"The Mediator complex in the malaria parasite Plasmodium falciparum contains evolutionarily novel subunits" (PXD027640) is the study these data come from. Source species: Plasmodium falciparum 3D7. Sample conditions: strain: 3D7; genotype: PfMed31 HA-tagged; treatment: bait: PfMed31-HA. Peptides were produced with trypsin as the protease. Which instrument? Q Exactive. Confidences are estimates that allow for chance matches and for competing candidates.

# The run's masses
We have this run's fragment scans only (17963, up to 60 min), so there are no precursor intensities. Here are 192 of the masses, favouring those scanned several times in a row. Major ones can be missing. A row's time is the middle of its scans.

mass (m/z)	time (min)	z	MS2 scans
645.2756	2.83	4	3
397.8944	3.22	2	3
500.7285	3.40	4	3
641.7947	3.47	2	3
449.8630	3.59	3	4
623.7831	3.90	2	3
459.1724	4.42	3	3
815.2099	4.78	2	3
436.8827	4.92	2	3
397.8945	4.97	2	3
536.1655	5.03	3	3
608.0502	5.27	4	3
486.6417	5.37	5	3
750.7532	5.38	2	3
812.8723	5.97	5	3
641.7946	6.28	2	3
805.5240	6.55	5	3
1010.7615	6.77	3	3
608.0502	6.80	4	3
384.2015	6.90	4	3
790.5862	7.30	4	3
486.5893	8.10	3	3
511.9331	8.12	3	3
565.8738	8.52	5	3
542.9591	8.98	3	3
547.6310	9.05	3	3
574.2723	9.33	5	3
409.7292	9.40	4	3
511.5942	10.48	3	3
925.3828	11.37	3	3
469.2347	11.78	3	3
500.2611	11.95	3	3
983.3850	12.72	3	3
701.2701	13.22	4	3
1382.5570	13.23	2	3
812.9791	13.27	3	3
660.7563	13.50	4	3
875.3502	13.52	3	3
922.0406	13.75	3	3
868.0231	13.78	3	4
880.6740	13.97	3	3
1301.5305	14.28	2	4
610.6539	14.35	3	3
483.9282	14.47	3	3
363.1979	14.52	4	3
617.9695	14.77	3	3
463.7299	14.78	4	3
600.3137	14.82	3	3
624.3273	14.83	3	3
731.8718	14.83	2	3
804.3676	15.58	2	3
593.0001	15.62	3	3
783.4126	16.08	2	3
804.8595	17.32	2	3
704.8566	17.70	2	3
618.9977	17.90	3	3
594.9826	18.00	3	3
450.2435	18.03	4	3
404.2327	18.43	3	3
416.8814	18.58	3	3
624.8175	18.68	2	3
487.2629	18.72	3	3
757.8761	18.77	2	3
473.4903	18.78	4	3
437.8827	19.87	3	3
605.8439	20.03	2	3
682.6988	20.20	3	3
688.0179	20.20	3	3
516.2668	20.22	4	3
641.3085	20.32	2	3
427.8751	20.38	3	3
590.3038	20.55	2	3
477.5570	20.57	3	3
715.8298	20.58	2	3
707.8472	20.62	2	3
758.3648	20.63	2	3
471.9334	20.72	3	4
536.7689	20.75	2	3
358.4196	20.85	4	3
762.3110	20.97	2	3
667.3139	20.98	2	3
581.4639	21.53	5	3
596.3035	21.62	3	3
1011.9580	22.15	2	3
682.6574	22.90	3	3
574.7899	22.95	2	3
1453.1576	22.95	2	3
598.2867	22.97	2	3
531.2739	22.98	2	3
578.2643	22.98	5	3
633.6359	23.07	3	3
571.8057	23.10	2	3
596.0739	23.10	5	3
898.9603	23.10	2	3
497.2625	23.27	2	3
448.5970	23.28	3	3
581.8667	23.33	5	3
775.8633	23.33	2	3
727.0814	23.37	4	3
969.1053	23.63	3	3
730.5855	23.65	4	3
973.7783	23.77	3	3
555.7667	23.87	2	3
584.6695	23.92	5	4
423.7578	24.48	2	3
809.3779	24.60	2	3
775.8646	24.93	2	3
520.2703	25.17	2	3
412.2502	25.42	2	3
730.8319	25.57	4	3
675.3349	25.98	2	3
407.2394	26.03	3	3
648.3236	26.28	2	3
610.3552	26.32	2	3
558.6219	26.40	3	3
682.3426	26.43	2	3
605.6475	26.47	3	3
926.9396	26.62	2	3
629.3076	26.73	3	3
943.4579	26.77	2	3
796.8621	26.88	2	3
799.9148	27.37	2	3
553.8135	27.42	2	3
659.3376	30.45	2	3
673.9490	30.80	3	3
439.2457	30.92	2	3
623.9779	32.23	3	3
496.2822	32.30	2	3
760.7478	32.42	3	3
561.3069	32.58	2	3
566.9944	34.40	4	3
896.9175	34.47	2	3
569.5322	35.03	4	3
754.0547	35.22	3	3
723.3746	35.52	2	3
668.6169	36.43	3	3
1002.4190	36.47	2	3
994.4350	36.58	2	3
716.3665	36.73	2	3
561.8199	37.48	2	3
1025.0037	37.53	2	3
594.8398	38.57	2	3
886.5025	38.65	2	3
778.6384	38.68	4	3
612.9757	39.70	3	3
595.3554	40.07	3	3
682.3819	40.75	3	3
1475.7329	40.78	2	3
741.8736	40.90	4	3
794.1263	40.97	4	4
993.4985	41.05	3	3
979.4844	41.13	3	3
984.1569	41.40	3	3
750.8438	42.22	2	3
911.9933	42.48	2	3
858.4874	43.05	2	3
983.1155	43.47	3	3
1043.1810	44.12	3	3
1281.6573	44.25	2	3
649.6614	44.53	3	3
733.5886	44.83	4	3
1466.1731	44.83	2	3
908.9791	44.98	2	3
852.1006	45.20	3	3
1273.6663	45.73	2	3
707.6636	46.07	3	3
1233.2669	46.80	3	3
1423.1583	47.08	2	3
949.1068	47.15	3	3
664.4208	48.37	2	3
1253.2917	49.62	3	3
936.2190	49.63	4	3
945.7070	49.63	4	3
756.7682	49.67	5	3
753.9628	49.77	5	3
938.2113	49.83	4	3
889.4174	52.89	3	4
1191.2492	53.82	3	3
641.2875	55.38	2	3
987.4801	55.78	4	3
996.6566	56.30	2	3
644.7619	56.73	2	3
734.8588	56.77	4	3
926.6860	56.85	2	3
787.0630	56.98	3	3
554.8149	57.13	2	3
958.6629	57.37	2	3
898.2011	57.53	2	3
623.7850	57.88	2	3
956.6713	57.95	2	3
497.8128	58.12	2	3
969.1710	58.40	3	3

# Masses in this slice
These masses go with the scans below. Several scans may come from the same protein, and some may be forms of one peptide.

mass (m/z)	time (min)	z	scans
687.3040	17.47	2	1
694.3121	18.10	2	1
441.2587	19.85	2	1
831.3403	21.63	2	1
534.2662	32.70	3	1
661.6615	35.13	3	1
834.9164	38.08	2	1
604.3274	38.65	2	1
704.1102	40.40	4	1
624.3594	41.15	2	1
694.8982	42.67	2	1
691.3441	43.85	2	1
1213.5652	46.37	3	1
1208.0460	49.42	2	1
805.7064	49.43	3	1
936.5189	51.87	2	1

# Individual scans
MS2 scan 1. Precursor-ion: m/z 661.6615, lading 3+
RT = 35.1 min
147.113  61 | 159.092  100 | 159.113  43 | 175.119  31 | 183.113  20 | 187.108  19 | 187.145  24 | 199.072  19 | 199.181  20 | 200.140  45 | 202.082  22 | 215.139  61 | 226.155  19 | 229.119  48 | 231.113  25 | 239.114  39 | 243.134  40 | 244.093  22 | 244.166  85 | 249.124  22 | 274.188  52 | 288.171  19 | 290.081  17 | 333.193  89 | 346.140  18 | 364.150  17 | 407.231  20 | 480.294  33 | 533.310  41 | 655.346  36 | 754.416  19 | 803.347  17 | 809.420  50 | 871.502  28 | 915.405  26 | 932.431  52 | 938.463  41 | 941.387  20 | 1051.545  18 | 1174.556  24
Interpretation: KITHYC(cam)ELEFESLWK - 0.99
Ion assignments:
imm. W: 159.09
y2: 333.19
y1: 147.11
b7: 932.43
y6: 809.42
y4: 533.31
y7: 938.46
b4: 480.29
b7-NH3: 915.41
b9: 1174.56
internal FES-H2O: 346.14
y8: 1051.55
internal FES: 364.15

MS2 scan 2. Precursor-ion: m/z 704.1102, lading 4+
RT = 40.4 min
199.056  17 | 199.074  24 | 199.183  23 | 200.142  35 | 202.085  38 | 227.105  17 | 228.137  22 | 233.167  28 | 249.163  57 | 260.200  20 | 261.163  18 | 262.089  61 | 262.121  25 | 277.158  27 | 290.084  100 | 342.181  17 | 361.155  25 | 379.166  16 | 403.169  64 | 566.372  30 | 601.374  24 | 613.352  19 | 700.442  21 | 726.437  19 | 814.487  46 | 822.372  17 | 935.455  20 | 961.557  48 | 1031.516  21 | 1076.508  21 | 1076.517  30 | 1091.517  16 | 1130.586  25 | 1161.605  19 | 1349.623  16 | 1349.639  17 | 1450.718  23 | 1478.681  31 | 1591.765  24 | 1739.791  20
Interpretation: C(cam)ELFNPC(cam)GGRPHSINIFNVNNIIK - 0.90
Ion assignments:
b2: 290.08
b3: 403.17
a2: 262.09
y8: 961.56
y7: 814.49
y5: 601.37
y6: 700.44
y2: 260.20
b15: 1739.79
internal NNI: 342.18

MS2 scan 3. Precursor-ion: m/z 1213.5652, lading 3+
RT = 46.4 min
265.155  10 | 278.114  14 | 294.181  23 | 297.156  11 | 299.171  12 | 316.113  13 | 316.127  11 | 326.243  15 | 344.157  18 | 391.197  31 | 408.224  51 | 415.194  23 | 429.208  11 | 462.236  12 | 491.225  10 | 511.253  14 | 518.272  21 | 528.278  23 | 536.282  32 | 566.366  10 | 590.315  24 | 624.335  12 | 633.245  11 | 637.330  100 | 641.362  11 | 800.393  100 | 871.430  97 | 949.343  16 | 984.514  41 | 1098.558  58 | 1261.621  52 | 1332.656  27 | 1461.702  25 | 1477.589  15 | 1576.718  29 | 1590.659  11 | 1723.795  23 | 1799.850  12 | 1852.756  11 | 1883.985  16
Interpretation: IVISNNVNSYMHNSDNLFDEAYNLAYTQNFK - 0.99
Ion assignments:
y5: 637.33
y6: 800.39
y7: 871.43
y9: 1098.56
y10: 1261.62
y3: 408.22
y8: 984.51
y4: 536.28
y3-NH3: 391.20
y13: 1576.72
y11: 1332.66
y12: 1461.70
internal SNNV: 415.19
y14: 1723.80
y2: 294.18
y4-H2O: 518.27
internal TQN: 344.16
b3: 326.24
internal YN: 278.11
internal DEA: 316.11
internal AYNL: 462.24
internal NLA: 299.17
b6-NH3: 624.34
internal ISNN: 429.21
b6: 641.36
internal SNN: 316.13
internal TQNF: 491.23

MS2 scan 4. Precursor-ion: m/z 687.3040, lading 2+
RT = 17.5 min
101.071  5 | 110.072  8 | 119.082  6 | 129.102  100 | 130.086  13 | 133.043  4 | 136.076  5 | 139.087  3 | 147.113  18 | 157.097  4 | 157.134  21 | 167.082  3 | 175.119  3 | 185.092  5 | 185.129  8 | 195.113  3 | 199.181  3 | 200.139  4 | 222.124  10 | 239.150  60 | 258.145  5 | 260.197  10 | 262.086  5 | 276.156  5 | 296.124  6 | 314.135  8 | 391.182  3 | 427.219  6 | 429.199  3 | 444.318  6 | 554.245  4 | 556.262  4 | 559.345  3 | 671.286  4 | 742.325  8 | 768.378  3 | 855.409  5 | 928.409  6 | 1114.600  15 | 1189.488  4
Interpretation: AITC(cam)C(cam)TLYDEK - 0.99
Ion assignments:
y1-H2O: 129.10
a2: 157.13
y1: 147.11
y1-NH3: 130.09
b2: 185.13
y7: 928.41
y2-H2O: 258.15
y2: 276.16
imm. Y: 136.08
y4: 554.25
imm. C(cam): 133.04
y9: 1189.49
y3: 391.18
y6: 768.38

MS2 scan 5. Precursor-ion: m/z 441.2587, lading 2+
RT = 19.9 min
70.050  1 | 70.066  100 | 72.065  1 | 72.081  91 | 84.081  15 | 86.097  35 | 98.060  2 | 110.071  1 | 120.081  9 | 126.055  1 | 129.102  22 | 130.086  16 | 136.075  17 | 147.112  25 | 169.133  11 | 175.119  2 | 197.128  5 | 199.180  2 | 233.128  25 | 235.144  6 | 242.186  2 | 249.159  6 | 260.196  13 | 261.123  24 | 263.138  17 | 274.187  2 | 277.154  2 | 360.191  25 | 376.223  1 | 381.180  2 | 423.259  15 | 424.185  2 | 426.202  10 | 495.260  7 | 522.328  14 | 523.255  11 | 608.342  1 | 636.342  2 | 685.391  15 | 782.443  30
Interpretation: VPYVYIK - 0.99
Ion assignments:
imm. P: 70.07
imm. V: 72.08
imm. L/I: 86.10
y6: 782.44
b3: 360.19
internal PY-CO: 233.13
y1: 147.11
internal PY: 261.12
y1-H2O: 129.10
imm. Y: 136.08
internal YV: 263.14
y1-NH3: 130.09
imm. K-NH3: 84.08
y5: 685.39
y3: 423.26
y4: 522.33
y2: 260.20
a2: 169.13
internal PYVY: 523.26
internal YVY: 426.20
internal YI-CO: 249.16
internal YV-CO: 235.14
b2: 197.13
internal YI: 277.15
y2-H2O: 242.19
internal PYVYI: 636.34
internal VYI: 376.22

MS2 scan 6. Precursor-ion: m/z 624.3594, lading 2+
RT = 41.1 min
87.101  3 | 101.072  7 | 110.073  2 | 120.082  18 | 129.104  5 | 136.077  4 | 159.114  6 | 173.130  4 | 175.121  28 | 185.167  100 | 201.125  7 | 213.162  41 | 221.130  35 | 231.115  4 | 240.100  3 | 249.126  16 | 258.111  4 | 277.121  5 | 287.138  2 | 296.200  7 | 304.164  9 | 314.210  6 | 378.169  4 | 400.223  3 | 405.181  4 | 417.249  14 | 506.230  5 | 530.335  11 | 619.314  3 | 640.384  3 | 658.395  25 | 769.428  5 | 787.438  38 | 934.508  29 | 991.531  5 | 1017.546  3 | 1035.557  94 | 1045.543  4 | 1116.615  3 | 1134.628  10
Interpretation: IVTFEQILER - 0.90
Ion assignments:
a2: 185.17
y8: 1035.56
b2: 213.16
y6: 787.44
internal TF-CO: 221.13
y7: 934.51
y1: 175.12
y5: 658.40
imm. F: 120.08
internal TF: 249.13
y3: 417.25
y4: 530.34
y9: 1134.63
y2: 304.16
imm. Q: 101.07
b3-H2O: 296.20
internal VT: 201.13
b3: 314.21
internal TFEQ: 506.23
internal FE: 277.12
y6-H2O: 769.43
internal TFE: 378.17
internal EQ: 258.11
internal TF-H2O: 231.12
internal FEQ: 405.18
internal VT-CO: 173.13
y9-H2O: 1116.62
y8-H2O: 1017.55
y5-H2O: 640.38
internal EQ-H2O: 240.10
y3-NH3: 400.22
y2-NH3: 287.14

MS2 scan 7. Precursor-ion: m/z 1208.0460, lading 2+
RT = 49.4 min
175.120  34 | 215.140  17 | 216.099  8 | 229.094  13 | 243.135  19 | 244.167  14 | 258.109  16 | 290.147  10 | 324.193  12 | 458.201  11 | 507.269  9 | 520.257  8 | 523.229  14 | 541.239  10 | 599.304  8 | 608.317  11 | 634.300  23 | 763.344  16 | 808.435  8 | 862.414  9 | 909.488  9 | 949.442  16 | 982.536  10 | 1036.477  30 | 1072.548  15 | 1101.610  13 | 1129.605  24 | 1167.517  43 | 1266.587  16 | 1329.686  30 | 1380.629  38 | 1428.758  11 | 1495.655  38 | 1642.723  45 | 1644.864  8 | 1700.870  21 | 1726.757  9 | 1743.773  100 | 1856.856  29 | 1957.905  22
Interpretation: GANNTTITFDNVMSSVENMVDR - 0.99
Ion assignments:
y15: 1743.77
y14: 1642.72
y10: 1167.52
y13: 1495.66
y12: 1380.63
y1: 175.12
y9: 1036.48
y16: 1856.86
y5: 634.30
y17: 1957.91
internal TI: 215.14
y11: 1266.59
y8: 949.44
y6: 763.34
internal NN: 229.09
b5: 458.20
y2: 290.15
b6-H2O: 541.24
y7: 862.41
y15-NH3: 1726.76
internal NT: 216.10
y4: 520.26

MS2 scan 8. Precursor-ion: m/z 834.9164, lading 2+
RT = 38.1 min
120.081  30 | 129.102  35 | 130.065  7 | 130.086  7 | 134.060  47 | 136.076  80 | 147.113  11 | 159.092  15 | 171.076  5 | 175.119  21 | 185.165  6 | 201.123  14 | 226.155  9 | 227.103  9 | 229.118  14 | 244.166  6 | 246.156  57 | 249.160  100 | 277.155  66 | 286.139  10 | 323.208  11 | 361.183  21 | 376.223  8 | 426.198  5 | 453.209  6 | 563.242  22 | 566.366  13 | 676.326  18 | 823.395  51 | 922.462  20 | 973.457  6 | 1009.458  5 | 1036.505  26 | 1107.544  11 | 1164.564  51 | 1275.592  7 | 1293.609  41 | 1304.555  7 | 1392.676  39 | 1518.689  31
Interpretation: YIVEGANVFISDDAR - 0.99
Ion assignments:
a2: 249.16
imm. Y: 136.08
b2: 277.16
y2: 246.16
y7: 823.40
y11: 1164.56
y12: 1293.61
y13: 1392.68
imm. F: 120.08
y9: 1036.51
y5: 563.24
y3: 361.18
y1: 175.12
y8: 922.46
y6: 676.33
internal IS: 201.12
internal VE: 229.12
y10: 1107.54
internal VEG: 286.14
b3: 376.22
y12-H2O: 1275.59

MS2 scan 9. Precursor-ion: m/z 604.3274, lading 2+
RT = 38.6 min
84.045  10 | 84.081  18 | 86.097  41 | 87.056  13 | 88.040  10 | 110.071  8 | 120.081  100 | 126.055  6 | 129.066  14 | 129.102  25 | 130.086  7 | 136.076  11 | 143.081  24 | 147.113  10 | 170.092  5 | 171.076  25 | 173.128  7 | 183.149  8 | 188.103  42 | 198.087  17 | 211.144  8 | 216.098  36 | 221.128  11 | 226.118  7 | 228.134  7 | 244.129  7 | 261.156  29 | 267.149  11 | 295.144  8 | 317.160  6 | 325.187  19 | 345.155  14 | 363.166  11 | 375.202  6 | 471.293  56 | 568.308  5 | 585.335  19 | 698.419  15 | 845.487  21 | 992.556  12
Interpretation: NTFFLNPLNK - 0.99
Ion assignments:
imm. F: 120.08
y4: 471.29
a2: 188.10
imm. L/I: 86.10
b2: 216.10
y2: 261.16
y1-H2O: 129.10
y7: 845.49
y5: 585.34
internal LNP: 325.19
imm. K-NH3: 84.08
b2-H2O: 198.09
y6: 698.42
b3-H2O: 345.16
a1: 87.06
y8: 992.56
b3: 363.17
internal FF-CO: 267.15
y1: 147.11
internal FF: 295.14
internal PL: 211.14
internal PL-CO: 183.15
y2-NH3: 244.13
y1-NH3: 130.09
internal LN: 228.13
internal FLN: 375.20
y5-NH3: 568.31

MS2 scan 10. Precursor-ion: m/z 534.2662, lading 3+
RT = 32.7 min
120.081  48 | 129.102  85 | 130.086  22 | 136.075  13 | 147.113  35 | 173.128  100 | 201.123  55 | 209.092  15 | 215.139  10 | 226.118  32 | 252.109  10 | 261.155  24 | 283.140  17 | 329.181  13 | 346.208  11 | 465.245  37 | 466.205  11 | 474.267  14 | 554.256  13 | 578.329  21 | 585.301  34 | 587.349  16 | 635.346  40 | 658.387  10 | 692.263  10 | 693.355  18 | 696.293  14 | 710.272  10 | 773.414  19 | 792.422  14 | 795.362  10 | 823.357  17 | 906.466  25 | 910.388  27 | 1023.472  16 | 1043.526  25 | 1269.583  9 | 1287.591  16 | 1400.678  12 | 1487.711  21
Interpretation: ISIEDHNVDIFGNK - 0.90
Ion assignments:
a2: 173.13
y1-H2O: 129.10
b2: 201.12
imm. F: 120.08
y4: 465.25
y1: 147.11
y8: 906.47
y9: 1043.53
y2: 261.16
y1-NH3: 130.09
y5: 578.33
y13: 1487.71
y6: 693.36
y11: 1287.59
b9: 1023.47
y7: 792.42
y12: 1400.68
internal DHNV: 466.21
internal HN: 252.11
y11-H2O: 1269.58

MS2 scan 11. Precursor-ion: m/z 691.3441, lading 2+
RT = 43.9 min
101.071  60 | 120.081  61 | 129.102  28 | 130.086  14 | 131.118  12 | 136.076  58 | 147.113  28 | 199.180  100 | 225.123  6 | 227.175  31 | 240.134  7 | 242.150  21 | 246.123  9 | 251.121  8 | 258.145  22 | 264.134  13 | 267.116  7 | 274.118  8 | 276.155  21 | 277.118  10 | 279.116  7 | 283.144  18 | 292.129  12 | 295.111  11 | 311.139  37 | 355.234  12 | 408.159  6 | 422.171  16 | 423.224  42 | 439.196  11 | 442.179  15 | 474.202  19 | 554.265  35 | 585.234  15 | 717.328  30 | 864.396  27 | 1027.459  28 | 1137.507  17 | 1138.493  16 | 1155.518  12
Interpretation: ILQYFYMFEK - 0.99
Ion assignments:
a2: 199.18
imm. F: 120.08
imm. Q: 101.07
imm. Y: 136.08
y3: 423.22
internal YF: 311.14
y4: 554.27
b2: 227.18
y5: 717.33
y1: 147.11
y1-H2O: 129.10
y7: 1027.46
y6: 864.40
y2-H2O: 258.15
internal LQ: 242.15
y2: 276.16
internal YFY: 474.20
internal YF-CO: 283.14
y8-H2O: 1137.51
y8-NH3: 1138.49
internal FYM: 442.18
y1-NH3: 130.09
internal QY-CO: 264.13
b3: 355.23
y8: 1155.52
internal QY: 292.13
internal YM: 295.11
internal QYF: 439.20
internal FE: 277.12
internal MF-CO: 251.12
internal MF: 279.12
internal YM-CO: 267.12
internal MFE: 408.16

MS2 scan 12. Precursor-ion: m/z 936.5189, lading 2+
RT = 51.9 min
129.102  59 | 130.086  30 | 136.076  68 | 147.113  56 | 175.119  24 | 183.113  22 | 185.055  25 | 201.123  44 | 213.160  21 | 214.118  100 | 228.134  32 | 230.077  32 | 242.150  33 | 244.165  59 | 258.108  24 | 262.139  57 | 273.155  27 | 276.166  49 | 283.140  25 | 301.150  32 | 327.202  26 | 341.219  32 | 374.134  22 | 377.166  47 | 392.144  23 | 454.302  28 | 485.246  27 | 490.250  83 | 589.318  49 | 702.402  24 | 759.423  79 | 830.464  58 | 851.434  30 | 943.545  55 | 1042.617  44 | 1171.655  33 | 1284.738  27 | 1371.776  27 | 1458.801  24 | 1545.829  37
Interpretation: GGVISSSLEVLAGLVLDDK - 0.99
Ion assignments:
b3: 214.12
y4: 490.25
y7: 759.42
y1-H2O: 129.10
y8: 830.46
y2: 262.14
y1: 147.11
y9: 943.55
y5: 589.32
y3: 377.17
internal IS: 201.12
y10: 1042.62
y15: 1545.83
internal LAG: 242.15
y11: 1171.66
internal VLAG: 341.22
y1-NH3: 130.09
y12: 1284.74
y13: 1371.78
b4: 327.20
y6: 702.40
y14: 1458.80
internal IS-H2O: 183.11
internal VI: 213.16

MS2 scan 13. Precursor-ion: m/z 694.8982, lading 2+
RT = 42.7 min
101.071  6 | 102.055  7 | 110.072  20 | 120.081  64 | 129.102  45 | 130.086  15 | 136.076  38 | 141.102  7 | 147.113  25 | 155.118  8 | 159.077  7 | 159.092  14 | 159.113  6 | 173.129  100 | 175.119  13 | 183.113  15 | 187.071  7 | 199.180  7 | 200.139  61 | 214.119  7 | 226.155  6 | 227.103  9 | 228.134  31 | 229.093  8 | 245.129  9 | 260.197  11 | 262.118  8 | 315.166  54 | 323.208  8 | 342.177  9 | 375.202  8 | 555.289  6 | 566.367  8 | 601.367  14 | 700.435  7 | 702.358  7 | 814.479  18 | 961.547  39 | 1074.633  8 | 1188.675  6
Compared with scan 2, the neutral mass is about 1424.63 Da lighter. Recurring here: scan 2's y2, y5, y6, y7 and y8. Moved by the same mass: that scan's b15 to 315.17 (b3 here).
Interpretation: SINIFNVNNIIK - 0.99
Ion assignments:
a2: 173.13
imm. F: 120.08
internal IN-CO: 200.14
b3: 315.17
y1-H2O: 129.10
y8: 961.55
internal IN: 228.13
y1: 147.11
y7: 814.48
b2-H2O: 183.11
y1-NH3: 130.09
y5: 601.37
y2: 260.20
internal NNI: 342.18
internal NIF: 375.20
internal FN: 262.12
internal NN: 229.09
y9: 1074.63
y6: 700.44
internal NV: 214.12
y10: 1188.68

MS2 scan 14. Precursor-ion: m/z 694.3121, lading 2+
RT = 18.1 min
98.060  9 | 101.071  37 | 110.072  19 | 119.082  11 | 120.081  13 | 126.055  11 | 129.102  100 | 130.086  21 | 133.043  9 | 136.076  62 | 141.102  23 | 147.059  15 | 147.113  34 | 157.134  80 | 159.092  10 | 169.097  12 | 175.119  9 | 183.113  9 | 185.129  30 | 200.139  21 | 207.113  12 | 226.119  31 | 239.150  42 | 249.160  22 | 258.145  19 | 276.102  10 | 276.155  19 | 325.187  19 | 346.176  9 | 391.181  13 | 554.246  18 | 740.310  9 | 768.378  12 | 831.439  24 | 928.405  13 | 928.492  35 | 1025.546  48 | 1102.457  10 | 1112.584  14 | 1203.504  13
Interpretation: none found

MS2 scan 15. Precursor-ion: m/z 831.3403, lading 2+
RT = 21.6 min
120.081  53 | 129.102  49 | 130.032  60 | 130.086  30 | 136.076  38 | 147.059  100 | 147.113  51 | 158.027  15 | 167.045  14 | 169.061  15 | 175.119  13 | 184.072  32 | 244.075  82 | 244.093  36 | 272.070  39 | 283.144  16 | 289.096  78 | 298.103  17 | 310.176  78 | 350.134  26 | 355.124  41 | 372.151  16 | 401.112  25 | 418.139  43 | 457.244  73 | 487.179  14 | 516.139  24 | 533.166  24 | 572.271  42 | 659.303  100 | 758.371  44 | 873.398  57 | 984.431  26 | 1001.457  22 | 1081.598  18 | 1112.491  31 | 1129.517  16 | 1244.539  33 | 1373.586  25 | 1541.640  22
Interpretation: C(pam)NEDQQDVSDFYK - 0.75; something unlisted - 0.25
Ion assignments:
y5: 659.30
a1: 147.06
y2: 310.18
b2: 289.10
y3: 457.24
y7: 873.40
imm. F: 120.08
y1: 147.11
y1-H2O: 129.10
y6: 758.37
b3: 418.14
y4: 572.27
b2-NH3: 272.07
imm. Y: 136.08
internal NE: 244.09
y10: 1244.54
y9-NH3: 1112.49
y1-NH3: 130.09
internal SDF: 350.13
y8-NH3: 984.43
b3-NH3: 401.11
y11: 1373.59
b4: 533.17
b4-NH3: 516.14
y8: 1001.46
internal DQQ: 372.15
y9: 1129.52
internal NEDQ: 487.18

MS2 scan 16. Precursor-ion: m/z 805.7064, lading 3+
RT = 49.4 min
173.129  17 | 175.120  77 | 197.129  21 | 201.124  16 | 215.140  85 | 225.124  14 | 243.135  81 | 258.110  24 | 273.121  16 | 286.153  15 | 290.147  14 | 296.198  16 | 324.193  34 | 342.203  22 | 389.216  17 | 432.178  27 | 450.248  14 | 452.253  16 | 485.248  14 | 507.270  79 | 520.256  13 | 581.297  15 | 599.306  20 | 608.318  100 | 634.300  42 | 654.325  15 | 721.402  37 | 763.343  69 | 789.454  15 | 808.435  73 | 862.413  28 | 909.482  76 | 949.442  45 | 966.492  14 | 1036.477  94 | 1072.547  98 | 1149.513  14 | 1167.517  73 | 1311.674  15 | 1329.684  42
Same neutral mass as scan 7, in a different charge state and at about the same time. Recurring here: that scan's y2, y4, y5, y6, y7, y8, y9 and y10.
Interpretation: GANNTTITFDNVMSSVENMVDR - 0.90
Ion assignments:
y9: 1036.48
y1: 175.12
y10: 1167.52
y6: 763.34
y8: 949.44
y5: 634.30
y7: 862.41
y3: 389.22
y2-NH3: 273.12
b7-H2O: 654.33
b11: 1149.51
y2: 290.15
y4: 520.26
Looks chimeric with: ELVAGEIGNTVGSIYTSLTGFQR (3+, m/z 804.75): b2 243.14, b3 342.20, y3 450.25, y4 507.27, b6 599.31, y5 608.32, y6 721.40, y7 808.44, y8 909.48, y9 1072.55, y12 1329.68

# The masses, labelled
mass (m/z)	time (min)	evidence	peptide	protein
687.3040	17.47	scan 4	AITC(cam)C(cam)TLYDEK	Glutamate dehydrogenase, putative (Q8IAM0)
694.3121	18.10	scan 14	unknown	-
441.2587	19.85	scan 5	VPYVYIK	Glutamate dehydrogenase, putative (Q8IAM0)
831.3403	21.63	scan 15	C(pam)NEDQQDVSDFYK (uncertain)	Glutamate dehydrogenase, putative (Q8IAM0), if the peptide is right
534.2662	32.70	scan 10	ISIEDHNVDIFGNK	Glutamate dehydrogenase, putative (Q8IAM0)
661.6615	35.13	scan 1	KITHYC(cam)ELEFESLWK	Glutamate dehydrogenase, putative (Q8IAM0)
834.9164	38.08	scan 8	YIVEGANVFISDDAR	Glutamate dehydrogenase, putative (Q8IAM0)
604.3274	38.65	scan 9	NTFFLNPLNK	Glutamate dehydrogenase, putative (Q8IAM0)
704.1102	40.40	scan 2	C(cam)ELFNPC(cam)GGRPHSINIFNVNNIIK	Glutamate dehydrogenase, putative (Q8IAM0)
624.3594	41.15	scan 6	IVTFEQILER	Glutamate dehydrogenase, putative (Q8IAM0)
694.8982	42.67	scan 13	SINIFNVNNIIK	Glutamate dehydrogenase, putative (Q8IAM0)
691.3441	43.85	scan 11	ILQYFYMFEK	Glutamate dehydrogenase, putative (Q8IAM0)
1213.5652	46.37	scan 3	IVISNNVNSYMHNSDNLFDEAYNLAYTQNFK	Glutamate dehydrogenase, putative (Q8IAM0)
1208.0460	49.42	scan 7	GANNTTITFDNVMSSVENMVDR	Glutamate dehydrogenase, putative (Q8IAM0)
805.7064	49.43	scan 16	GANNTTITFDNVMSSVENMVDR	Glutamate dehydrogenase, putative (Q8IAM0)
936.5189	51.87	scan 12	GGVISSSLEVLAGLVLDDK	Glutamate dehydrogenase, putative (Q8IAM0)

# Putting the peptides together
- Scans 1, 2, 3, 4, 5, 6, 7, 8, 9, 10, 11, 12, 13 and 16: 13 peptides of Glutamate dehydrogenase, putative (PF3D7_0802000, Q8IAM0). These scans cover residues 529-538, 599-629, 693-714, 1037-1047, 1056-1069, 1078-1111, 1119-1133, 1152-1170, 1274-1288 and 1343-1359 of its 1397 residues. Scan 15 may belong here too.